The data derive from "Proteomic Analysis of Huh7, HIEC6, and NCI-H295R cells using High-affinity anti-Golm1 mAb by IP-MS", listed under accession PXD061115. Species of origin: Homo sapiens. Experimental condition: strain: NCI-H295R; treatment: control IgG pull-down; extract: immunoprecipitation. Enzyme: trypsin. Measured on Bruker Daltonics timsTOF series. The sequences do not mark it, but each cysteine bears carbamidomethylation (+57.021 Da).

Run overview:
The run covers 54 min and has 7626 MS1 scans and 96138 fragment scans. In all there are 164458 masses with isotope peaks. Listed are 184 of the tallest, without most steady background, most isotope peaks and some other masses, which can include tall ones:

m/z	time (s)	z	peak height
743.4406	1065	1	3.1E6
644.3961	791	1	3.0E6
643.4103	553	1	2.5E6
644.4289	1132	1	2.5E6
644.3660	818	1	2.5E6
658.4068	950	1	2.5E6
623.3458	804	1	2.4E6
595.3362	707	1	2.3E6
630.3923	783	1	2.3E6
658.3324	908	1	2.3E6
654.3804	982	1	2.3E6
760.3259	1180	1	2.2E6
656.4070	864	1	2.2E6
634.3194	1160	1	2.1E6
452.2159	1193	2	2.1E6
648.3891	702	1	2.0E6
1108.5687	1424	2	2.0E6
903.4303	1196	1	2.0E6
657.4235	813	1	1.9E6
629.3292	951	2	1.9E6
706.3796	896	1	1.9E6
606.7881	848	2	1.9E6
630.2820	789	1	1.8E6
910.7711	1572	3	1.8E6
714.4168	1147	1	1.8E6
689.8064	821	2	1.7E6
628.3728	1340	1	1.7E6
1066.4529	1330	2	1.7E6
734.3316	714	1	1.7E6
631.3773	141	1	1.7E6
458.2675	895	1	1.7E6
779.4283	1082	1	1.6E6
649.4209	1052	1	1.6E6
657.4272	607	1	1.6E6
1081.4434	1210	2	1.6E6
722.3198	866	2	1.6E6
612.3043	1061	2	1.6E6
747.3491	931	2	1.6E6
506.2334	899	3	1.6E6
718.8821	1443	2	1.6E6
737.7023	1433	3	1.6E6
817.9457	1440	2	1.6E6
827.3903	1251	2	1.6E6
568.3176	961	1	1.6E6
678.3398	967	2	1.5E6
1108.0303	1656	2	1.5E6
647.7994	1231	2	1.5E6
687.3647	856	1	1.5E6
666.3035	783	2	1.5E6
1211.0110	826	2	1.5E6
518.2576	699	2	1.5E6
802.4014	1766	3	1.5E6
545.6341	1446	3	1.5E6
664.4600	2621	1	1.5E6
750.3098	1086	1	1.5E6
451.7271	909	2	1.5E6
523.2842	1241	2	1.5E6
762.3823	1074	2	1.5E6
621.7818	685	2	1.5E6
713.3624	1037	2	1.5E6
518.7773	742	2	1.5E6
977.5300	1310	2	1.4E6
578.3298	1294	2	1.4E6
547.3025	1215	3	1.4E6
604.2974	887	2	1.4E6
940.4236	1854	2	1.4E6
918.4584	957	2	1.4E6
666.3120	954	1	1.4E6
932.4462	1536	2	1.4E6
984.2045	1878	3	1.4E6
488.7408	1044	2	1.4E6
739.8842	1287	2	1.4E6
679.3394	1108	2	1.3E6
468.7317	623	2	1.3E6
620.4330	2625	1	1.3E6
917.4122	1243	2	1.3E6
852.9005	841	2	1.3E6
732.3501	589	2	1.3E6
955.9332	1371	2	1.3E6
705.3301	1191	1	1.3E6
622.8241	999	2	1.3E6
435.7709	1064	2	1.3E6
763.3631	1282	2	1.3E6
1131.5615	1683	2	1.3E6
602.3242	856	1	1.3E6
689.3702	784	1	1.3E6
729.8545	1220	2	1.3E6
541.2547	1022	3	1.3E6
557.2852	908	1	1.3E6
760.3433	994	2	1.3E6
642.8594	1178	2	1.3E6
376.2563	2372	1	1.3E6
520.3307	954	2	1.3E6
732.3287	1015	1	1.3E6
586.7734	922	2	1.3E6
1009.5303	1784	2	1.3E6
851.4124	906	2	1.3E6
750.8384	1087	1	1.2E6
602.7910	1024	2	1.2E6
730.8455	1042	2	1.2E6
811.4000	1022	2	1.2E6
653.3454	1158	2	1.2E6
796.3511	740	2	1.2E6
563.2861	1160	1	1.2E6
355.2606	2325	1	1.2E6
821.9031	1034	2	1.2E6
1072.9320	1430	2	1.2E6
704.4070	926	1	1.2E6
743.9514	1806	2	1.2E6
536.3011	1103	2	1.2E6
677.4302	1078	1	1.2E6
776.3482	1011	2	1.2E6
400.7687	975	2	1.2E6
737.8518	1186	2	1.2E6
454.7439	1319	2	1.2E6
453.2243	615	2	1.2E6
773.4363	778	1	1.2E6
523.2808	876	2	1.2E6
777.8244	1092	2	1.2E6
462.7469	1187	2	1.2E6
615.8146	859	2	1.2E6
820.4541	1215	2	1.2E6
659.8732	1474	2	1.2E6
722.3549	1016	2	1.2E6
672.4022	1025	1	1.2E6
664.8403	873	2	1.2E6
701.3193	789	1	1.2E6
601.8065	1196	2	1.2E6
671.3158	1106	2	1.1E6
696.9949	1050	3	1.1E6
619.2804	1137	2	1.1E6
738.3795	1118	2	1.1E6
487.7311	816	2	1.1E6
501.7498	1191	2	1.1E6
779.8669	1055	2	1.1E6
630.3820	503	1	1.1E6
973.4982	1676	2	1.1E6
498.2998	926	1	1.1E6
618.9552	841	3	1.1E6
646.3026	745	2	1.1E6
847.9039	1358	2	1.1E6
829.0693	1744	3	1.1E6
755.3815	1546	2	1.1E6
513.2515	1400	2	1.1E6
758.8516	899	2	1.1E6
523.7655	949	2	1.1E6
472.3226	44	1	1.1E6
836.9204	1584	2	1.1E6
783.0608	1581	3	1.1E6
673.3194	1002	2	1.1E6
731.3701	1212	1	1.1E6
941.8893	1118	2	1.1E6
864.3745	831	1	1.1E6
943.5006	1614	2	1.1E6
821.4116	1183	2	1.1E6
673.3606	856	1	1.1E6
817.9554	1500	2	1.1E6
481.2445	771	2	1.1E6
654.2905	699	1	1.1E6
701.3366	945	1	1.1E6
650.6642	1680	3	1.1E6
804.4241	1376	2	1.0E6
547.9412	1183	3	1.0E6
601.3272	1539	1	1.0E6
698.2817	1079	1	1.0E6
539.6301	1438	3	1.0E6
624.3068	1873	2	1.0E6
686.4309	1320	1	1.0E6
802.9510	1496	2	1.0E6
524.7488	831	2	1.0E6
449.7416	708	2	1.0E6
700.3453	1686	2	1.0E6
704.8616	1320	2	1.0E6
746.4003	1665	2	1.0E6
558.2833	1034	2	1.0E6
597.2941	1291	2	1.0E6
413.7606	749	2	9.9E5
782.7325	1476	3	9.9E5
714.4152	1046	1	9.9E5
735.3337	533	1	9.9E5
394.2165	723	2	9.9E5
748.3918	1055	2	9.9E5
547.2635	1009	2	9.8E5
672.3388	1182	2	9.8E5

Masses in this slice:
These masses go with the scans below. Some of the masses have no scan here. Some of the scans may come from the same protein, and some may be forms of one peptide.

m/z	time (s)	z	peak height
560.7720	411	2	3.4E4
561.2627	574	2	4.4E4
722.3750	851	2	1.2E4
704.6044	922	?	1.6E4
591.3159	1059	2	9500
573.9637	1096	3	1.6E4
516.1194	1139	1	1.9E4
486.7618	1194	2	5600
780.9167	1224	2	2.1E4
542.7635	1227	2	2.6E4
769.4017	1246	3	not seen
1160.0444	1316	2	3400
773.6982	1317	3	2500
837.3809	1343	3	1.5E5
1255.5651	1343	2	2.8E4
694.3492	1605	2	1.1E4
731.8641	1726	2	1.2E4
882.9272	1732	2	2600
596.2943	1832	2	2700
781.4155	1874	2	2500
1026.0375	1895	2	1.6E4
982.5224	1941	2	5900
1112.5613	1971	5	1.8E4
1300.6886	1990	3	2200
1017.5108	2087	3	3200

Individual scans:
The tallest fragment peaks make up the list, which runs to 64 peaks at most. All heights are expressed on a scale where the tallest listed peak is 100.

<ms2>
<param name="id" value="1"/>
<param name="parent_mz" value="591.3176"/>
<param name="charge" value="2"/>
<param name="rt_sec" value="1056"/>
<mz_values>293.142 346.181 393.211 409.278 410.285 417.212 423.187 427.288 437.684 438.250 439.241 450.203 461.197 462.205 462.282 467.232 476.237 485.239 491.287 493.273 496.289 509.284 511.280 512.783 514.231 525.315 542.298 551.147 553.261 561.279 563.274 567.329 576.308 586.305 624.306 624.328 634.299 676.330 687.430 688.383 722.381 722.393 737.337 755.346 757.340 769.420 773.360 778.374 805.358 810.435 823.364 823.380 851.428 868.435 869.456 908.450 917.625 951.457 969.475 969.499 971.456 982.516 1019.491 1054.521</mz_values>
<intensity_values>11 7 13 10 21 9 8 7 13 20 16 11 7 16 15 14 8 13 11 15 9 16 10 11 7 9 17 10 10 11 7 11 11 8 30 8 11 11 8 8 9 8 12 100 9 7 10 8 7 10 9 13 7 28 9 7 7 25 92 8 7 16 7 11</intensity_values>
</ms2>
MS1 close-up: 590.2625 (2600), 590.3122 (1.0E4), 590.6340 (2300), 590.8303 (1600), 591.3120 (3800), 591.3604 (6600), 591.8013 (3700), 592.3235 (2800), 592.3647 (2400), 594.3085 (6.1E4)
First choice: VITLMDAPGHK [almost certain, 99%]
Fragment assignments: 755.346 is y_7 | 969.475 is y_9 | 624.306 is y_6 | 868.435 is y_8 | 951.457 is y_9-H2O | 438.250 is y_4 | 509.284 is y_5 | 485.239 is y_9^2 | 737.337 is y_7-H2O | 409.278 is b_4-H2O | 476.237 is y_9-H2O^2 | 427.288 is b_4

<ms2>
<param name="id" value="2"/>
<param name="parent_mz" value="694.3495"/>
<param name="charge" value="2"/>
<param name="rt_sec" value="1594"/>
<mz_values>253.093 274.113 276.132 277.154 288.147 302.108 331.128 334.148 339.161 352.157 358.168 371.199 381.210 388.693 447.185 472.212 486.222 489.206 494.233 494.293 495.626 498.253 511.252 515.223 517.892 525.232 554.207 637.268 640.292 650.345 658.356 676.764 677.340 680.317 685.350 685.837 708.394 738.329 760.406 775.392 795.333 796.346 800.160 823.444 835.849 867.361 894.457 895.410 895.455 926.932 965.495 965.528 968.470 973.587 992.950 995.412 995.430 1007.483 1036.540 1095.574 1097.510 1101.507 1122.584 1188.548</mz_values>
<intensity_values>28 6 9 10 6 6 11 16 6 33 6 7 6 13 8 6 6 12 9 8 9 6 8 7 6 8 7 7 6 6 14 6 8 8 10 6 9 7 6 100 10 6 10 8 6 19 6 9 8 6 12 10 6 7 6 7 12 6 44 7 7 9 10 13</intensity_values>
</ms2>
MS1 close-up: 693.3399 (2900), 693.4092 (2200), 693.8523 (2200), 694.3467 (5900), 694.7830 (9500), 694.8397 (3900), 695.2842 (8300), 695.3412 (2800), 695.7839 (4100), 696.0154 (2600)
First choice: DHVAAWDVIFSK [almost certain, 99%]
Fragment assignments: 1036.540 is y_9 | 352.157 is b_3 | 253.093 is b_2 | 334.148 is b_3-H2O | 965.495 is y_8 | 795.333 is b_7 | 685.350 is p-H2O^2 | 494.233 is b_5 | 708.394 is y_6 | 494.293 is y_4 | 680.317 is b_6 | 685.837 is p-NH3^2 | 894.457 is y_7 | 1007.483 is b_9 | 472.212 is internal-AWDV | 381.210 is y_3

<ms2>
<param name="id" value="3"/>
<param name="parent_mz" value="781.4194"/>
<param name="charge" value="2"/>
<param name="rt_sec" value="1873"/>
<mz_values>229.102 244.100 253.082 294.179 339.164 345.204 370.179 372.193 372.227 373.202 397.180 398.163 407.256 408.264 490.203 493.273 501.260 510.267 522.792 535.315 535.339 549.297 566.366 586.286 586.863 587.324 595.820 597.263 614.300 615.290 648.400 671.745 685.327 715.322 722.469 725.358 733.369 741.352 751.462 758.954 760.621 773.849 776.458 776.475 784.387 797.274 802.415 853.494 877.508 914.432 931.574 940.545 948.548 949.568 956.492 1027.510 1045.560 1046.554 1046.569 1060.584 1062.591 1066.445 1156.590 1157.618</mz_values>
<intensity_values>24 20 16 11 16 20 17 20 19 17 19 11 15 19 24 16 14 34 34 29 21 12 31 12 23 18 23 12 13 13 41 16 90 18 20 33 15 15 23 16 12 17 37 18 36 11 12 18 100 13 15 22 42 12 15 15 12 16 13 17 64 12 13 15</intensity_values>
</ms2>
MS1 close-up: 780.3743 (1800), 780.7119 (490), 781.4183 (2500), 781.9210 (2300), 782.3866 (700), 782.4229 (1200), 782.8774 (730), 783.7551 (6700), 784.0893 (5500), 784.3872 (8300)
First choice: (-17.03)-QFLQNATQLQLFK [almost certain, 99%]
Fragment assignments: 877.508 is y_7 | 685.327 is b_6 | 1062.591 is y_9 | 948.548 is y_8 | 648.400 is y_5 | 776.458 is y_6 | 522.792 is y_9-H2O^2 | 535.315 is y_4 | 595.820 is y_10^2 | 372.193 is b_3 | 587.324 is y_10-NH3^2 | 1046.554 is y_9-NH3 isotope | 1027.510 is b_9 | 407.256 is y_3 | 1046.569 is y_9-NH3 isotope | 614.300 is b_5 | 914.432 is b_8 | 1045.560 is y_9-NH3 | 597.263 is b_5-NH3 | 294.179 is y_2

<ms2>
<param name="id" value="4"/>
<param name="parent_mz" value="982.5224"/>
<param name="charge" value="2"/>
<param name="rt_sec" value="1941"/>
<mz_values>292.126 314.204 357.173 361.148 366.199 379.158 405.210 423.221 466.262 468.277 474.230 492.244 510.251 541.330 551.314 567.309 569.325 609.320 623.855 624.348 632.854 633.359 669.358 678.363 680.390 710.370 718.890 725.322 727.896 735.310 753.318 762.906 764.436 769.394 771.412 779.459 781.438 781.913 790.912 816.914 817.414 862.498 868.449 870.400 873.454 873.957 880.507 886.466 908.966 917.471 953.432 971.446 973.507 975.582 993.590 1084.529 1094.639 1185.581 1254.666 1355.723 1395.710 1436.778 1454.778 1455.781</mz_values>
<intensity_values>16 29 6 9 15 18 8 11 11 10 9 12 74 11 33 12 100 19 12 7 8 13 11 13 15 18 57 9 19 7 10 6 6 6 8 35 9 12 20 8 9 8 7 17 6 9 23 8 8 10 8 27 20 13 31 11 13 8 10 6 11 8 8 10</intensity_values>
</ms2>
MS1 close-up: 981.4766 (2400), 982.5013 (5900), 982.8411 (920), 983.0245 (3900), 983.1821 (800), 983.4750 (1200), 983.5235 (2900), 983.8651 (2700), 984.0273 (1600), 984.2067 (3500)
First choice: LVTPTPGLTLTCTVSGFSL [highly likely, 90%] or LVTPTGPLTLTCTVSGFSL [less likely, 10%]
Fragment assignments (top candidate): 510.251 is y_5 | 779.459 is b_8 | 993.590 is b_10 | 314.204 is b_3 | 971.446 is y_9 | 880.507 is b_9 | 973.507 is p-H2O^2 | 609.320 is y_6 | 379.158 is internal-SGFS | 710.370 is y_7 | 870.400 is y_8 | 292.126 is internal-SGF | 366.199 is y_3 | 975.582 is b_10-H2O | 1094.639 is b_11 | 492.244 is y_5-H2O | 567.309 is internal-PTPGLT | 1084.529 is y_10 | 423.221 is y_4 | 466.262 is internal-PTPGL | 1455.781 is b_14 isotope | 1254.666 is b_12 | 862.498 is b_9-H2O | 953.432 is y_9-H2O | 1454.778 is b_14 | 405.210 is y_4-H2O | 1436.778 is b_14-H2O | 1185.581 is y_11 | 1355.723 is b_13

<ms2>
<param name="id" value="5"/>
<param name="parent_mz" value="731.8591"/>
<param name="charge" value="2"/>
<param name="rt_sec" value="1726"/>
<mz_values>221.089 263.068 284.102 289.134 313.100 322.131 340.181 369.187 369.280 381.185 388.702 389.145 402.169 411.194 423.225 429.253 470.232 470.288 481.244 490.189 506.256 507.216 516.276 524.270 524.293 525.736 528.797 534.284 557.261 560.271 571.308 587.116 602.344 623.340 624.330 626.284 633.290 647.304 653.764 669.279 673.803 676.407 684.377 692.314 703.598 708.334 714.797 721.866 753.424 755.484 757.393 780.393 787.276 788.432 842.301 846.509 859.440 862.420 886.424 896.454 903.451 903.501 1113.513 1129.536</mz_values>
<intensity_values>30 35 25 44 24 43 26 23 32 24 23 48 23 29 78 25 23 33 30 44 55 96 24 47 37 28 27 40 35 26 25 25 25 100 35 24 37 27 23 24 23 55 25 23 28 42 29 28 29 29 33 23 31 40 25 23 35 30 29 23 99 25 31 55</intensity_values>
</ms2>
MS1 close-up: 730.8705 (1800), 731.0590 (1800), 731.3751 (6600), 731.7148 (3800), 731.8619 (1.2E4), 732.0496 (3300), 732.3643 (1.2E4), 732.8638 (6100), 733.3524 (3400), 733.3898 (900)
First choice: GYLPEPVTVTWNS [about even, 55%]
Fragment assignments: 903.451 is y_8 | 507.216 is y_4 | 1129.536 is y_10 | 389.145 is y_3-NH3 | 490.189 is y_4-NH3 | 221.089 is b_2 | 886.424 is y_8-NH3 | 560.271 is b_5

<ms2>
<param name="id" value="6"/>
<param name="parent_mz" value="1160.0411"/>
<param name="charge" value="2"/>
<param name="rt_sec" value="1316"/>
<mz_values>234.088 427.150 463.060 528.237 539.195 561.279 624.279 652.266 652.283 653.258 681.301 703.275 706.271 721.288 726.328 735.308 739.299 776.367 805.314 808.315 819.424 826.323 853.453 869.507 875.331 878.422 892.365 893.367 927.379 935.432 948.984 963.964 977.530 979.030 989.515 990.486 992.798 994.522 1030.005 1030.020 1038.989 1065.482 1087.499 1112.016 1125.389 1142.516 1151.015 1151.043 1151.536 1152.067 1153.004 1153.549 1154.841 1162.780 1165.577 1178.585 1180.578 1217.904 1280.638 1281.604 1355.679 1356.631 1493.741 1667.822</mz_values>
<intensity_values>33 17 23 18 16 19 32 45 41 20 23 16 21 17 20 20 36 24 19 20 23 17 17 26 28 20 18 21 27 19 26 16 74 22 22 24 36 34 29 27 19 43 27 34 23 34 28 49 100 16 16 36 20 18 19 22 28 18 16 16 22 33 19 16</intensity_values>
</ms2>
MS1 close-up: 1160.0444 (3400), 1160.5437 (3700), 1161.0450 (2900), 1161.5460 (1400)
First choice: CTYNLSSTLTLTSTQYNSHK [more likely than not, 75%]
Fragment assignments: 1151.536 is p-NH3^2 | 1151.043 is p-H2O^2 | 1065.482 is y_9 | 652.283 is b_5 | 739.299 is b_6 | 234.088 is a_2 | 624.279 is a_5 | 927.379 is b_8 | 776.367 is y_6 | 1178.585 is y_10 | 808.315 is b_7-H2O | 1493.741 is y_13 | 721.288 is b_6-H2O | 1667.822 is y_15 | 539.195 is b_4

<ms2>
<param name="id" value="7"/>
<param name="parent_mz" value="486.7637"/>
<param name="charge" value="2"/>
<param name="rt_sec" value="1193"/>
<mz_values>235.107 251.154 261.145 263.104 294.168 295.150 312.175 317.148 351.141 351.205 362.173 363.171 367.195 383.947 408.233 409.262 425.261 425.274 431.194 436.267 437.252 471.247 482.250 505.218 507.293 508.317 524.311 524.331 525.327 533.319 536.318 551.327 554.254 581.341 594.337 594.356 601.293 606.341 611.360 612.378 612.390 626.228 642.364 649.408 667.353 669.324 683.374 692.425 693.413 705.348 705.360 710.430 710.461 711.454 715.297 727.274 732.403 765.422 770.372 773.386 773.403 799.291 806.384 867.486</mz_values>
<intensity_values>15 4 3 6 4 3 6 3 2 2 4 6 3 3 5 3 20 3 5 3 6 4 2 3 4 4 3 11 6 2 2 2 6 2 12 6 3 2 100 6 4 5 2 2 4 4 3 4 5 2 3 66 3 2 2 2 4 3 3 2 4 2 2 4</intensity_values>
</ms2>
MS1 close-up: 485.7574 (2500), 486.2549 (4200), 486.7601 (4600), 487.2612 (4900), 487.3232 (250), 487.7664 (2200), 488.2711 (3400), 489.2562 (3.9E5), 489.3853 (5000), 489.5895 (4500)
First choice: DFVSVLHR [almost certain, 99%]
Fragment assignments: 611.360 is y_5 | 710.430 is y_6 | 425.261 is y_3 | 235.107 is a_2 | 594.337 is y_5-NH3 | 524.331 is y_4 | 312.175 is y_2 | 263.104 is b_2 | 437.252 is internal-SVLH | 693.413 is y_6-NH3 | 408.233 is y_3-NH3 | 431.194 is b_4-H2O | 692.425 is y_6-H2O | 294.168 is y_2-H2O | 362.173 is b_3 | 295.150 is y_2-NH3

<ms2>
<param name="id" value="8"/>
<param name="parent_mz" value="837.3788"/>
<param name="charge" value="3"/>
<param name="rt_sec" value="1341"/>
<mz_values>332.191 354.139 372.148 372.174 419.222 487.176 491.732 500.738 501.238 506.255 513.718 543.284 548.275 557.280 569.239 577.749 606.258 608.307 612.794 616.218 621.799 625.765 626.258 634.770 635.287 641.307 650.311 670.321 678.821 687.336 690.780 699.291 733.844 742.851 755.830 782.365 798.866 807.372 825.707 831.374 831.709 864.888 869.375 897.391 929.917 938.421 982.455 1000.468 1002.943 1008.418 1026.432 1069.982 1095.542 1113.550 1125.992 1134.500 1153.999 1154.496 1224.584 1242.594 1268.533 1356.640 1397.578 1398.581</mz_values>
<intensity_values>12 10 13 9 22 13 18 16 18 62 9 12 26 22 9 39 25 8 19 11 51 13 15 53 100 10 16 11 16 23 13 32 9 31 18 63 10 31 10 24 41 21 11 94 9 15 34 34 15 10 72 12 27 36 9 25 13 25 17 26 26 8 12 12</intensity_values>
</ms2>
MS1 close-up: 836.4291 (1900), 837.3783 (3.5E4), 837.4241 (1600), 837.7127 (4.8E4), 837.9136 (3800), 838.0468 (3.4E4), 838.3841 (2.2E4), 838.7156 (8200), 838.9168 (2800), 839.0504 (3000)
First choice: EIETYHNLLEGGQEDFESSGAGK [almost certain, 99%]
Fragment assignments: 897.391 is y_9 | 1026.432 is y_10 | 782.365 is y_8 | 506.255 is y_6 | 634.770 is y_13^2 | 621.799 is b_10^2 | 831.709 is p-NH3^3 | 577.749 is y_11^2 | 1113.550 is b_9 | 982.455 is b_8-H2O | 1000.468 is b_8 | 699.291 is y_14^2 | 742.851 is b_13^2 | 807.372 is b_14^2 | 1095.542 is b_9-H2O | 1268.533 is y_13 | 548.275 is b_9-H2O^2 | 1242.594 is b_10 | 606.258 is y_12^2 | 1134.500 is y_21^2 | 1154.496 is y_11 | 831.374 is p-H2O^3 | 419.222 is y_5 | 557.280 is b_9^2 | 864.888 is b_15^2 | 612.794 is b_10-H2O^2 | 755.830 is y_15^2 | 491.732 is b_8-H2O^2 | 501.238 is b_8^2 isotope | 1224.584 is b_10-H2O | 678.821 is b_12^2 | 650.311 is b_11^2 | 500.738 is b_8^2 | 938.421 is b_16^2 | 1002.943 is b_17^2 | 626.258 is y_13-NH3^2 | 1153.999 is b_21^2 | 690.780 is y_14-NH3^2 | 372.148 is internal-EGGQ | 625.765 is y_13-H2O^2 | 332.191 is y_4 | 1398.581 is y_14 isotope | 1397.578 is y_14 | 1069.982 is y_20^2 | 869.375 is b_7-H2O | 1008.418 is y_10-H2O | 798.866 is b_14-NH3^2 | 641.307 is b_11-H2O^2 | 1125.992 is y_21-NH3^2 | 733.844 is b_13-H2O^2 | 513.718 is y_10^2 | 569.239 is y_11-NH3^2 | 372.174 is b_3 | 1356.640 is b_12

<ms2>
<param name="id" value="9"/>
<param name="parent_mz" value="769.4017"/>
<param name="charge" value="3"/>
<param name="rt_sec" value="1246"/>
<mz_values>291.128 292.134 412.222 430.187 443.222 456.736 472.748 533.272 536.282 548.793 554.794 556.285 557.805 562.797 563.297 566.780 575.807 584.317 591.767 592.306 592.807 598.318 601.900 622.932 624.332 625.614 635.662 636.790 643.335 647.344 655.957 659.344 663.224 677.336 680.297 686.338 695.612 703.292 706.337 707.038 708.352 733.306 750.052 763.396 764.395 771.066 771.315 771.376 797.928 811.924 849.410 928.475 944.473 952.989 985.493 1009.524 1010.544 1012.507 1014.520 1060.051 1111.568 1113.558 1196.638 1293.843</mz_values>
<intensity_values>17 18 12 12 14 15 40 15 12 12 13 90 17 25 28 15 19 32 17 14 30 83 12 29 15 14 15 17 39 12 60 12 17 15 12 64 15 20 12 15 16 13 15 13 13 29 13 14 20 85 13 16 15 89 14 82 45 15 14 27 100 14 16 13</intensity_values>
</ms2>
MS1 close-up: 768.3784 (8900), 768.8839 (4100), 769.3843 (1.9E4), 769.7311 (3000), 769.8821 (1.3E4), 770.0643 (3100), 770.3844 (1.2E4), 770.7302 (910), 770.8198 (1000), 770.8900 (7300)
First choice: TKQDVSPSPALAPAPDSVEQLR [about even, 60%]
Fragment assignments: 1111.568 is y_10 | 556.285 is y_10^2 | 598.318 is b_12^2 | 563.297 is b_11^2 isotope | 562.797 is b_11^2 | 1014.520 is y_9 | 763.396 is p-H2O^3 | 659.344 is b_6

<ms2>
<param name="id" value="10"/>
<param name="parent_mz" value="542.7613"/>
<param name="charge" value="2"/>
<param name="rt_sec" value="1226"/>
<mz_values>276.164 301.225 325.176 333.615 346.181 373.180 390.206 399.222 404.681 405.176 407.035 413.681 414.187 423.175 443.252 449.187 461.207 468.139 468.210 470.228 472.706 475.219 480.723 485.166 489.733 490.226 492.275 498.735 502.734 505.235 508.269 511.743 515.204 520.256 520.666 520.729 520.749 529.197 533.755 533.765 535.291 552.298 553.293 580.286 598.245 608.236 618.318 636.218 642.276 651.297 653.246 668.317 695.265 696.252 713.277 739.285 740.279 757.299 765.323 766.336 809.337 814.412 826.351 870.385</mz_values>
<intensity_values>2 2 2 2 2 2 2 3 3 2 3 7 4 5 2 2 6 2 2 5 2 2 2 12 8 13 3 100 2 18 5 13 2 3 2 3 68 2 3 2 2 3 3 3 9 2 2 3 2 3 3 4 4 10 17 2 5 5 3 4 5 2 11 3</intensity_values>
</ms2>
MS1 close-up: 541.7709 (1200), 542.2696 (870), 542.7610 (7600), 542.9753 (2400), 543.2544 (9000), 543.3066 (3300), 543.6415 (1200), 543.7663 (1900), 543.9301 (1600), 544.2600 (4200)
First choice: TLLDIDNTR with an aluminium ion in place of three protons (+23.958 Da); the site is not settled [about even, 40%]
Fragment assignments: 505.235 is y_4 | 757.299 is y_6 | 740.279 is y_6-NH3 | 533.755 is p-H2O^2 | 580.286 is b_5 | 870.385 is y_7 | 390.206 is y_3 | 373.180 is y_3-NH3 | 618.318 is y_5 | 739.285 is y_6-H2O | 449.187 is b_4-H2O | 276.164 is y_2

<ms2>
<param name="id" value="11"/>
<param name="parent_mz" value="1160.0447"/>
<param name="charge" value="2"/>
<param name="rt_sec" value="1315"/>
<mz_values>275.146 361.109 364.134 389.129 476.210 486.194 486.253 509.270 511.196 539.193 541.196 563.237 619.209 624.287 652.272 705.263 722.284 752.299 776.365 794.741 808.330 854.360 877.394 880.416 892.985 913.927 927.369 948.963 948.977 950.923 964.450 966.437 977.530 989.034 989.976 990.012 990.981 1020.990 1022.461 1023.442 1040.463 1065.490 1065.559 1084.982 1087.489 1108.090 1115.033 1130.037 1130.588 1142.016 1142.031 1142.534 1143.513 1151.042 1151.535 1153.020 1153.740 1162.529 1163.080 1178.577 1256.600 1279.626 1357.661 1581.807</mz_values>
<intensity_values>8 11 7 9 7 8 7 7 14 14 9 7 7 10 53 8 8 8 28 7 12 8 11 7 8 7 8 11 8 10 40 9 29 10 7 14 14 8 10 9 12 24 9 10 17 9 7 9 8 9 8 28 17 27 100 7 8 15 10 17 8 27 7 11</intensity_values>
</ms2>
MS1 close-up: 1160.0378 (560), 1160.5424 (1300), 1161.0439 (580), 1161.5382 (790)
First choice: CTYNLSSTLTLTSTQYNSHK [highly likely, 90%]
Fragment assignments: 1151.535 is p-NH3^2 | 652.272 is b_5 | 964.450 is y_8 | 776.365 is y_6 | 1279.626 is y_11 | 1151.042 is p-H2O^2 | 1065.490 is y_9 | 1178.577 is y_10 | 511.196 is a_4 | 539.193 is b_4 | 1040.463 is b_9 | 808.330 is b_7-H2O | 1022.461 is b_9-H2O | 1023.442 is b_9-NH3 | 1020.990 is y_18-NH3^2 | 722.284 is b_6-NH3

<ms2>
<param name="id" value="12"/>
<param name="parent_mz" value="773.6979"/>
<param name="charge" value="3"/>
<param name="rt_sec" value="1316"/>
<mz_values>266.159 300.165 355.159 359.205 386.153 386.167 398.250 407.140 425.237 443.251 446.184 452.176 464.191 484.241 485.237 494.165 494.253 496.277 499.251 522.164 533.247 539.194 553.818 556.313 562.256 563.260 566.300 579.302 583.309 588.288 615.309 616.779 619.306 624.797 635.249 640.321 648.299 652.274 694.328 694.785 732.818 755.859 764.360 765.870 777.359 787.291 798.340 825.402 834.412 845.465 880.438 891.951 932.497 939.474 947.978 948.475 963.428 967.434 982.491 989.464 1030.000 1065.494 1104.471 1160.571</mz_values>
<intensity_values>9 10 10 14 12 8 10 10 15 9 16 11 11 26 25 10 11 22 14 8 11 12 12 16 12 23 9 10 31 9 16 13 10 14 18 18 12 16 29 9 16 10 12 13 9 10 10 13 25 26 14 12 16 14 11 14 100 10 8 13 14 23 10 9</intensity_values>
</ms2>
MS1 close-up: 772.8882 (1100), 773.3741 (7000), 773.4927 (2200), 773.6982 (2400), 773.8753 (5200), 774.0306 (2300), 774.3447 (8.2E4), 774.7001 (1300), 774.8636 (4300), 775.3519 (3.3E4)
The same neutral mass as scan 11, at another charge and at about the same time. The peaks in common include scan 11's b_4, b_5 and y_9.
First choice: CTYNLSSTLTLTSTQYNSHK [highly likely, 90%]
Fragment assignments: 485.237 is y_4 | 834.412 is y_15^2 | 1065.494 is y_9 | 635.249 is b_5-NH3 | 640.321 is y_11^2 | 652.274 is b_5 | 948.475 is y_17^2 isotope | 939.474 is y_17-NH3^2 | 825.402 is y_15-H2O^2 | 648.299 is y_5 | 539.194 is b_4 | 947.978 is y_17^2 | 533.247 is y_9^2 | 407.140 is b_3-H2O | 1160.571 is y_10-H2O | 266.159 is y_2-H2O | 522.164 is b_4-NH3

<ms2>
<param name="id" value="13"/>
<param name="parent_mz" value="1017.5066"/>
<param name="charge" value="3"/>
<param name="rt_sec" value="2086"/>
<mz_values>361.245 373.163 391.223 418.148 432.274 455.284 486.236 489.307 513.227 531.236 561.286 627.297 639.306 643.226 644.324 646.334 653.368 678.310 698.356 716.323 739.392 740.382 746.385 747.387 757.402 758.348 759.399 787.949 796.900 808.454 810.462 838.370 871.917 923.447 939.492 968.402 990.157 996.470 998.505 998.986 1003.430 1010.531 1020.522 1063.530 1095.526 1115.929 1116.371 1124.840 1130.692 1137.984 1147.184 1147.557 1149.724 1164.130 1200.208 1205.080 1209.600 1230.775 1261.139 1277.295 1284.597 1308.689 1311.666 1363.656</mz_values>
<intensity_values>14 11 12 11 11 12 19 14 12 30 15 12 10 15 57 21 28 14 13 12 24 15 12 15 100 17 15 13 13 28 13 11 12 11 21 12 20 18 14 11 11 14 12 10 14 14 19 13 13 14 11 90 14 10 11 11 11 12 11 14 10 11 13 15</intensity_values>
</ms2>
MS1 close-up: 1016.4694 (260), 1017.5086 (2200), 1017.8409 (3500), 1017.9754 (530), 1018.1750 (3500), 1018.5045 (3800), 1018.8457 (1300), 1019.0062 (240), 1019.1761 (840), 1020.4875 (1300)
First choice: DSNTILLPSNPGDVTSMVAQAMGVYGALTK [highly likely, 90%]
Fragment assignments: 757.402 is b_7 | 1147.557 is y_23^2 | 644.324 is b_6 | 531.236 is b_5 | 808.454 is y_8 | 739.392 is b_7-H2O | 939.492 is y_9 | 646.334 is y_13-NH3^2 | 561.286 is y_11-NH3^2 | 740.382 is b_7-NH3 | 489.307 is y_5 | 1010.531 is y_10 | 361.245 is y_3 | 998.505 is y_20^2 | 627.297 is b_6-NH3 | 513.227 is b_5-H2O | 1209.600 is b_12 | 432.274 is y_4 | 1308.689 is y_13

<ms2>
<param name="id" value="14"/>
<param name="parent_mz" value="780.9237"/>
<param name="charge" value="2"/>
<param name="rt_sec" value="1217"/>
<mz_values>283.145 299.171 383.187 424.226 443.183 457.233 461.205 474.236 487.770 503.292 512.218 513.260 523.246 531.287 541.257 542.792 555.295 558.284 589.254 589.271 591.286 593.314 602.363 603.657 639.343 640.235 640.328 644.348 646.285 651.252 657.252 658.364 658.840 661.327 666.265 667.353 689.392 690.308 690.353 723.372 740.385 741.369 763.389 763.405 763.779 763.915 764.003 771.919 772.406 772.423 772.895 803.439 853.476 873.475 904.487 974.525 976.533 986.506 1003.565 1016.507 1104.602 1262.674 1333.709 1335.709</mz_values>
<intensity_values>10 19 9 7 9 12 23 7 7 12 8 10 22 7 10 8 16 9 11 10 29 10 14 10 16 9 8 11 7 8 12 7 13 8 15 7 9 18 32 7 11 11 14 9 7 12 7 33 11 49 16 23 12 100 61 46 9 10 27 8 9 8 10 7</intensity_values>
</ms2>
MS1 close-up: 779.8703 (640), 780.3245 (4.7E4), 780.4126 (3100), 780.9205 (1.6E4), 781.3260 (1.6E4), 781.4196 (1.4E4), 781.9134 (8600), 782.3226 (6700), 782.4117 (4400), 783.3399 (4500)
First choice: QVATGTVTIVCVANK [almost certain, 99%]
Fragment assignments: 904.487 is y_8 | 772.423 is p-H2O^2 isotope | 771.919 is p-H2O^2 | 690.353 is y_6 | 591.286 is y_5 | 1003.565 is y_9 | 803.439 is y_7 | 299.171 is b_3 | 639.343 is b_7-H2O | 658.840 is y_13-NH3^2 | 457.233 is b_5 | 853.476 is b_9-H2O | 741.369 is b_8-NH3 | 740.385 is b_8-H2O | 772.406 is p-NH3^2 | 1333.709 is y_13 | 541.257 is b_6-NH3 | 383.187 is b_4-NH3 | 558.284 is b_6 | 1104.602 is y_10 | 640.328 is b_7-NH3 | 1262.674 is y_12 | 667.353 is y_13^2 | 474.236 is internal-TIVC | 658.364 is y_13-H2O^2

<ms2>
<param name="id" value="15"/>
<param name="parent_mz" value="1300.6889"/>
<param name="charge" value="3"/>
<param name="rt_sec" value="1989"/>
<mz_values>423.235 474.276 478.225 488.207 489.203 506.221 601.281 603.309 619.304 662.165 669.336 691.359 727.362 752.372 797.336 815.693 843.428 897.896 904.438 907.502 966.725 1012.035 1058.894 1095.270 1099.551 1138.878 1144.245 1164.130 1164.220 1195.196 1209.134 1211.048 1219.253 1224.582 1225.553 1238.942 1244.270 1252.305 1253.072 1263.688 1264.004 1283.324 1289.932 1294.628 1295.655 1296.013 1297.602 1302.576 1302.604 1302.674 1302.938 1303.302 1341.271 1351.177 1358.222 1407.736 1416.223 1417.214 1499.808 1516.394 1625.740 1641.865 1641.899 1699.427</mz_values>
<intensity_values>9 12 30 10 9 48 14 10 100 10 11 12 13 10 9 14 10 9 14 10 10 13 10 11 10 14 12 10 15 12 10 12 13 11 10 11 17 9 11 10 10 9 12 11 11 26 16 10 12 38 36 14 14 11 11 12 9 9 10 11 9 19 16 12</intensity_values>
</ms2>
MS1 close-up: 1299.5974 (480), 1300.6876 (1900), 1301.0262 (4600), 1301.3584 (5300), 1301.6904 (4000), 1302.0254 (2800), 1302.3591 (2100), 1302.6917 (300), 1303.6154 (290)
First choice: N(+0.98)SFGVIPSTPLAIHTPLMPNQSIDVSLPLNTLGPVMK [about even, 55%]
Fragment assignments: 619.304 is b_6 | 506.221 is b_5 | 478.225 is a_5 | 904.438 is b_9 | 1012.035 is y_19^2 | 474.276 is y_4 | 1407.736 is b_27-NH3^2 | 1351.177 is b_26-NH3^2 | 1358.222 is y_25^2 | 1209.134 is b_23^2 | 488.207 is b_5-H2O | 489.203 is b_5-NH3 | 1416.223 is b_27^2 | 423.235 is internal-AIHT

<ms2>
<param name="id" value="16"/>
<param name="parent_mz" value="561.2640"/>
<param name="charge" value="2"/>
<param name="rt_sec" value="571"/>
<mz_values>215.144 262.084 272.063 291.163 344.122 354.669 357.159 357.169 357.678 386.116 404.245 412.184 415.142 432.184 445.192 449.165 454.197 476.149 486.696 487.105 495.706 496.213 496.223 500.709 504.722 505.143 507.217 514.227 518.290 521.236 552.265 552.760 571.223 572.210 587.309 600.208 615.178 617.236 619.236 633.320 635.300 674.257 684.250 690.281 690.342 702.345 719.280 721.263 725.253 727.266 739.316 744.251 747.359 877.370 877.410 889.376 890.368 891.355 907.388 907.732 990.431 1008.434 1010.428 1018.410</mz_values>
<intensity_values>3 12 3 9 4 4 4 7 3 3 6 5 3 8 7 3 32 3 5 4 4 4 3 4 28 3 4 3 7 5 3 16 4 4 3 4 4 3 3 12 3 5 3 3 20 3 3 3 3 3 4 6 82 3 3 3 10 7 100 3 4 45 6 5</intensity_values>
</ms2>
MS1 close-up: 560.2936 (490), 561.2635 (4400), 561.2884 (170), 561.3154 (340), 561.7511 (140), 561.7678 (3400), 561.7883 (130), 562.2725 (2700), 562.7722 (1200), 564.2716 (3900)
First choice: ITCGGN(+0.98)NIGSK [highly likely, 95%]
Fragment assignments: 907.388 is y_9 | 747.359 is y_8 | 1008.434 is y_10 | 454.197 is y_9^2 | 504.722 is y_10^2 | 690.342 is y_7 | 633.320 is y_6 | 262.084 is internal-TC | 890.368 is y_9-NH3 | 291.163 is y_3 | 432.184 is b_4 | 445.192 is y_9-H2O^2 | 518.290 is y_5 | 404.245 is y_4 | 496.213 is y_10-NH3^2 | 357.159 is b_3-H2O | 990.431 is y_10-H2O | 889.376 is y_9-H2O | 552.265 is p-H2O^2

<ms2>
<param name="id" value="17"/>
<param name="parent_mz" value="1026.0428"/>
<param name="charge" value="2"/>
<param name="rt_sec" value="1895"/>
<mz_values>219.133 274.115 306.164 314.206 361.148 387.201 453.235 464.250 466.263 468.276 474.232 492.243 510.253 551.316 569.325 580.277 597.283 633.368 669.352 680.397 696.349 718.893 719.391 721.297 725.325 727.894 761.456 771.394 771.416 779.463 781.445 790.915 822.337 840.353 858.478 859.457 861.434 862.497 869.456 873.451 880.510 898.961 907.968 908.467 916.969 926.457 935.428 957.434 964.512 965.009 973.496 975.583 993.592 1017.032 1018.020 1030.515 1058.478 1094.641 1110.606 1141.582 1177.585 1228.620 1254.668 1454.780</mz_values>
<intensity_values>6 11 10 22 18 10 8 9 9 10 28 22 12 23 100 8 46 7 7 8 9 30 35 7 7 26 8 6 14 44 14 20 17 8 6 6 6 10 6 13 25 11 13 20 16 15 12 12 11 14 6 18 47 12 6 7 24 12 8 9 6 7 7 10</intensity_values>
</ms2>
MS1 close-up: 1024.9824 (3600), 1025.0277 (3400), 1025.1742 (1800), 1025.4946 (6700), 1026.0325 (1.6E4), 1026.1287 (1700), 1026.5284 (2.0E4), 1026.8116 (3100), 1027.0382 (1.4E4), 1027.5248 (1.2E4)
Against scan 4, the neutral mass is about 87.04 Da heavier. Recurring here: that scan's b_3, b_8, b_9, b_10, b_11, b_12 and b_14. Moved by the same mass: that scan's y_3 to 453.235 (y_4 here), y_4 to 510.253 (y_5 here), y_5 to 597.283 (y_6 here), y_6 to 696.349 (y_7 here), y_8 to 957.434 (y_9 here).
First choice: LVTPTPGLTLTCTVSGFSLS [highly likely, 90%] or LVTPTGPLTLTCTVSGFSLS [less likely, 10%]
Fragment assignments (top candidate): 993.592 is b_10 | 597.283 is y_6 | 779.463 is b_8 | 880.510 is b_9 | 1058.478 is y_10 | 492.243 is y_5-H2O | 314.206 is b_3 | 975.583 is b_10-H2O | 1017.032 is p-H2O^2 | 510.253 is y_5 | 1094.641 is b_11 | 957.434 is y_9 | 862.497 is b_9-H2O | 1454.780 is b_14 | 306.164 is y_3 | 466.263 is internal-PTPGL | 696.349 is y_7 | 453.235 is y_4 | 761.456 is b_8-H2O | 1254.668 is b_12 | 219.133 is y_2

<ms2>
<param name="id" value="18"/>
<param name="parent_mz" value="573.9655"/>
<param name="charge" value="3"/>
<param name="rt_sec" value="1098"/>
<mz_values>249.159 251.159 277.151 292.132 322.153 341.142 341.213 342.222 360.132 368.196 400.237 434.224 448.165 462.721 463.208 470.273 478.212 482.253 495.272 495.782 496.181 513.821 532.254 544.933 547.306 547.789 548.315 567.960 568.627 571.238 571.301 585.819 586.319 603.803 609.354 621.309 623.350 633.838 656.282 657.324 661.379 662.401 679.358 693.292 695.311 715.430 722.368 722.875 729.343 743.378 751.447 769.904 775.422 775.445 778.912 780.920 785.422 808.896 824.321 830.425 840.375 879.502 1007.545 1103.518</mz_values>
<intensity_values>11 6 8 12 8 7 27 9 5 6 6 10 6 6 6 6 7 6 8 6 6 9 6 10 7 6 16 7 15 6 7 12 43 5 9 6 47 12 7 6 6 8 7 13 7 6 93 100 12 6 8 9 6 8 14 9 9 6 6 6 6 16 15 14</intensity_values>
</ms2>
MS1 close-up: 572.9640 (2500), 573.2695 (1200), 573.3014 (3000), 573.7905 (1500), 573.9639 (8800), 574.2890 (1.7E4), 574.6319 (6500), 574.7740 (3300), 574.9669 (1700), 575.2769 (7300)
First choice: YLSWYQQKPGQPPK [almost certain, 99%]
Fragment assignments: 722.875 is y_12^2 isotope | 722.368 is y_12^2 | 623.350 is y_6 | 341.213 is y_3 | 879.502 is y_8 | 1007.545 is y_9 | 778.912 is y_13^2 | 585.819 is y_10^2 | 249.159 is a_2 | 769.904 is y_13-H2O^2 | 277.151 is b_2 | 751.447 is y_7 | 567.960 is p-H2O^3 | 695.311 is b_5-H2O | 532.254 is b_4-H2O

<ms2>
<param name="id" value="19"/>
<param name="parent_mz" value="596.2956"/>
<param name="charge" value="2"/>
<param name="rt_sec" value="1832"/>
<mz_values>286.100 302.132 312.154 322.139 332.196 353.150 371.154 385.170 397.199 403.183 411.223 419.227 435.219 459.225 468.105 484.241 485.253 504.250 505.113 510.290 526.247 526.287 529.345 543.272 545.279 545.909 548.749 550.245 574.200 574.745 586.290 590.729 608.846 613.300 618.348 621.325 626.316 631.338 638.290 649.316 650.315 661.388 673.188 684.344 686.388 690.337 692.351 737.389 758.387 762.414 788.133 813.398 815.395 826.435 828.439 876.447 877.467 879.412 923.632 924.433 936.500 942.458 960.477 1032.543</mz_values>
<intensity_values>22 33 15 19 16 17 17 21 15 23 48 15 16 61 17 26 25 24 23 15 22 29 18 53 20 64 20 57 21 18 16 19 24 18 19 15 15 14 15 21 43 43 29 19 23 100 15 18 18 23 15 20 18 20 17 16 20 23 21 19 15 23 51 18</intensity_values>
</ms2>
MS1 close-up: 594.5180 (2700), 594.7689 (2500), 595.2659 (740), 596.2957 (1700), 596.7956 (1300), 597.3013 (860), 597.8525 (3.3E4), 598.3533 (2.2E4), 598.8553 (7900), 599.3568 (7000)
First choice: DVSSLFPDVVN [more likely than not, 70%]
Fragment assignments: 690.337 is y_6 | 543.272 is y_5 | 960.477 is b_9 | 411.223 is internal-PDVV | 302.132 is b_3 | 484.241 is b_5-H2O | 942.458 is b_9-H2O | 526.247 is y_5-NH3 | 649.316 is b_6 | 371.154 is b_4-H2O | 435.219 is internal-SSLF | 312.154 is internal-PDV

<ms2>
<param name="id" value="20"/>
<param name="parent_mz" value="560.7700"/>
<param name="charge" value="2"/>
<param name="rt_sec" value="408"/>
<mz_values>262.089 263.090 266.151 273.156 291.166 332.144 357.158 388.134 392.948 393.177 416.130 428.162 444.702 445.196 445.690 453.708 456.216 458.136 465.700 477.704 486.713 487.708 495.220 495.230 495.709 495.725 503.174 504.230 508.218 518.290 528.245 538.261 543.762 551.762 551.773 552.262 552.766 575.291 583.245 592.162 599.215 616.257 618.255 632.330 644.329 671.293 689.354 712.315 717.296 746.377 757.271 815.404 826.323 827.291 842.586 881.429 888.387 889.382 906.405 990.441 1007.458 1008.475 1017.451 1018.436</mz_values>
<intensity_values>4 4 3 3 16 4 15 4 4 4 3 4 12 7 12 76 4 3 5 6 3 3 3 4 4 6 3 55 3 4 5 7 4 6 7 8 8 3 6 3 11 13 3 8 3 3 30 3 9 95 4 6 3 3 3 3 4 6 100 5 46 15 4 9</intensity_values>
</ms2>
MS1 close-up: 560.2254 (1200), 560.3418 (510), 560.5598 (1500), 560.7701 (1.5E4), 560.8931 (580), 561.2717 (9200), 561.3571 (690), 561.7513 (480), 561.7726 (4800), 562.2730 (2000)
Relative to scan 16, this peptide measures about 0.99 Da lighter. Recurring here: that scan's y_3 and y_5. Moved by the same mass, divided by the ion's charge: scan 16's y_6 to 632.330, y_7 to 689.354, y_8 to 746.377, y_9 to 906.405, y_9^2 to 453.708.
First choice: ITCGGNNIGSK [almost certain, 99%]
Fragment assignments: 906.405 is y_9 | 746.377 is y_8 | 453.708 is y_9^2 | 504.230 is y_10^2 | 1007.458 is y_10 | 689.354 is y_7 | 291.166 is y_3 | 357.158 is b_3-H2O | 444.702 is y_9-H2O^2 | 717.296 is b_7 | 632.330 is y_6 | 552.766 is p-NH3^2 isotope | 552.262 is p-NH3^2 | 551.773 is p-H2O^2 | 445.196 is y_9-NH3^2 | 889.382 is y_9-NH3 | 518.290 is y_5 | 888.387 is y_9-H2O | 495.230 is y_10-H2O^2 | 273.156 is y_3-H2O

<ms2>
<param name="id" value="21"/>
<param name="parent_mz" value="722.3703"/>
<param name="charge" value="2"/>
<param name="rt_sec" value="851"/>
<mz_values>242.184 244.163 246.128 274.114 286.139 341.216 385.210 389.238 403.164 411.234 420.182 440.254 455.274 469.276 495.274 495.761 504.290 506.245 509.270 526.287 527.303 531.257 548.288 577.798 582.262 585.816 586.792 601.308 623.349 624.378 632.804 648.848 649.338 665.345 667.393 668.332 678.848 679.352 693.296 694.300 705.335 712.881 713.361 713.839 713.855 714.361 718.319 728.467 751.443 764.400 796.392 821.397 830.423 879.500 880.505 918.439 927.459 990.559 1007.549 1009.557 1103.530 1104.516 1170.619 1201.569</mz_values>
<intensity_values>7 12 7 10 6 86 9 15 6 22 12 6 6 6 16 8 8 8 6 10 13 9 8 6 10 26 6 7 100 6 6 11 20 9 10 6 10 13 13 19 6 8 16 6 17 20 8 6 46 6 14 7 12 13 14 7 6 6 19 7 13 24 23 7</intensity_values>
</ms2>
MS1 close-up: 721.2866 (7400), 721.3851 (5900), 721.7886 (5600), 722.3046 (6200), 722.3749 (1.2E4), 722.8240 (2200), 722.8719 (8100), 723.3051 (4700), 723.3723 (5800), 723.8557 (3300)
Relative to scan 18, the neutral mass is about 276.15 Da lighter. The peaks in common include that scan's y_3, y_6, y_7, y_8, y_9 and y_10^2.
First choice: SWYQQKPGQPPK [almost certain, 99%]
Fragment assignments: 623.349 is y_6 | 341.216 is y_3 | 751.443 is y_7 | 585.816 is y_10^2 | 1170.619 is y_10 | 411.234 is internal-QKPG | 714.361 is p-NH3^2 isotope | 1007.549 is y_9 | 713.855 is p-NH3^2 | 713.361 is p-H2O^2 | 880.505 is y_8 isotope | 693.296 is b_5 | 879.500 is y_8 | 679.352 is y_11^2 isotope | 1103.530 is b_9 | 244.163 is y_2 | 678.848 is y_11^2 | 274.114 is b_2 | 504.290 is y_9^2 | 246.128 is a_2 | 918.439 is b_7 | 821.397 is b_6 | 469.276 is y_4 | 440.254 is y_8^2 | 509.270 is y_5-NH3

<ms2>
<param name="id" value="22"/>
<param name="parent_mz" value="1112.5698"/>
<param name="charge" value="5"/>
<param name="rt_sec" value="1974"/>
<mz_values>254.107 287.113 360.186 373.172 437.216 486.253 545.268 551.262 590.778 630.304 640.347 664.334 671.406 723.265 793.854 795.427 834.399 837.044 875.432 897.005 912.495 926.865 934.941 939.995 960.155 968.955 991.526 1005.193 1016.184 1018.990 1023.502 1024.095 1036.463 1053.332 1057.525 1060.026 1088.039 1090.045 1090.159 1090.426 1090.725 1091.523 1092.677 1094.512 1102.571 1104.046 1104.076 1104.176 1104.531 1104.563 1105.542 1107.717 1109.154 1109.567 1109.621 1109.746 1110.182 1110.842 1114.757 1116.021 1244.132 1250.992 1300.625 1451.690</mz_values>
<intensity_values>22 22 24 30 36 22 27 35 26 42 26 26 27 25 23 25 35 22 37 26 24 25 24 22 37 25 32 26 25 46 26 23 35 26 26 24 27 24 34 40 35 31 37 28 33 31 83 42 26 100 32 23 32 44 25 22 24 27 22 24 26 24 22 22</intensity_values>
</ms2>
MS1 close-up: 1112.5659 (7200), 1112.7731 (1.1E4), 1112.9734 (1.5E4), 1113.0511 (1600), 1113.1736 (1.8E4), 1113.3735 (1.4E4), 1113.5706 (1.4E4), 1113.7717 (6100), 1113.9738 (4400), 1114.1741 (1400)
First choice: no peptide assigned

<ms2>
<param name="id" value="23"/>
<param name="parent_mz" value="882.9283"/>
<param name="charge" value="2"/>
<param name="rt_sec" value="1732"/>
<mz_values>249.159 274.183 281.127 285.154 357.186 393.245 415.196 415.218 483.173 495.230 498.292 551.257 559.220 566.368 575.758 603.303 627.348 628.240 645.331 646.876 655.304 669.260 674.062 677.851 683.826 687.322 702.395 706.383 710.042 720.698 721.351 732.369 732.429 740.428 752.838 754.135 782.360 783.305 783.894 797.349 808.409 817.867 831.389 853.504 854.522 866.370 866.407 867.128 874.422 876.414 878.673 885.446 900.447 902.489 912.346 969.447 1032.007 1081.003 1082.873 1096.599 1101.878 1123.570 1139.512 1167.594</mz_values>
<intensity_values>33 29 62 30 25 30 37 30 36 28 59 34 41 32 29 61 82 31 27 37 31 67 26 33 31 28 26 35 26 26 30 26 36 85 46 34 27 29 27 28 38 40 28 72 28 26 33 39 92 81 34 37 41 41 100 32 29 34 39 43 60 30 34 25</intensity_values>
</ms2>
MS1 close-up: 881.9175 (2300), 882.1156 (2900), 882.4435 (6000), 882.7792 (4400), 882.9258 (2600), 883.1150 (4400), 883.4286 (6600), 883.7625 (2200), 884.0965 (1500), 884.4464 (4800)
First choice: (-17.03)-QENQWNELLETLHK [highly likely, 90%]
Fragment assignments: 912.346 is b_7 | 874.422 is p-NH3^2 | 740.428 is y_6 | 627.348 is y_5 | 853.504 is y_7 | 669.260 is b_5 | 1096.599 is y_9 | 783.305 is b_6

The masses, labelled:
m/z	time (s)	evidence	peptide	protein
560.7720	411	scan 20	ITCGGNNIGSK	IGLV3-9 (or a close relative)
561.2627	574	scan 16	ITCGGN(+0.98)NIGSK	IGLV3-9 (or a close relative)
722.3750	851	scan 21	SWYQQKPGQPPK	-
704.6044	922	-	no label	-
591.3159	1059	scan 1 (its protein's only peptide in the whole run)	VITLMDAPGHK	HBS1L (rests on one peptide)
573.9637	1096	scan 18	YLSWYQQKPGQPPK	-
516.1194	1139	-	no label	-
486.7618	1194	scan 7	DFVSVLHR	CYP11A1
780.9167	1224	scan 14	QVATGTVTIVCVANK	-
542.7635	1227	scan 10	TLLDIDNTR with an aluminium ion in place of three protons (+23.958 Da) (unlocalised) (only a guess)	KRT9 (or a close relative), a contaminant, if the peptide is right
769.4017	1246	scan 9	TKQDVSPSPALAPAPDSVEQLR (uncertain)	DENND1A, if the peptide is right
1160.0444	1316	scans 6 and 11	CTYNLSSTLTLTSTQYNSHK	-
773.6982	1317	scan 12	CTYNLSSTLTLTSTQYNSHK	-
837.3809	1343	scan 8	EIETYHNLLEGGQEDFESSGAGK	KRT9 (or a close relative), a contaminant
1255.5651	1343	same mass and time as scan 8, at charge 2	EIETYHNLLEGGQEDFESSGAGK	KRT9 (or a close relative), a contaminant
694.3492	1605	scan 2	DHVAAWDVIFSK	CYP11A1
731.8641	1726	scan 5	GYLPEPVTVTWNS (uncertain)	-
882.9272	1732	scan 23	(-17.03)-QENQWNELLETLHK	DENND1A
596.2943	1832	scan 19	DVSSLFPDVVN (uncertain)	AP2B1, if the peptide is right
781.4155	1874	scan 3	(-17.03)-QFLQNATQLQLFK	DENND1A
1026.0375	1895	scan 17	LVTPTPGLTLTCTVSGFSLS	-
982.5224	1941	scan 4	LVTPTPGLTLTCTVSGFSL	-
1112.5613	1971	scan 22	no label	-
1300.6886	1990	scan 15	N(+0.98)SFGVIPSTPLAIHTPLMPNQSIDVSLPLNTLGPVMK (uncertain)	AP2B1, if the peptide is right
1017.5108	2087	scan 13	DSNTILLPSNPGDVTSMVAQAMGVYGALTK	STOML2

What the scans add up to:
- Scans 2 and 7: 2 peptides of Cholesterol side-chain cleavage enzyme, mitochondrial (CYP11A1, P05108). These scans cover residues 177-184 and 265-276 of its 521 residues.
- Scans 3 and 23: 2 peptides of DENN domain-containing protein 1A (DENND1A, Q8TEH3). These scans cover residues 124-137 and 353-365 of its 1009 residues. Scan 9 may belong here too.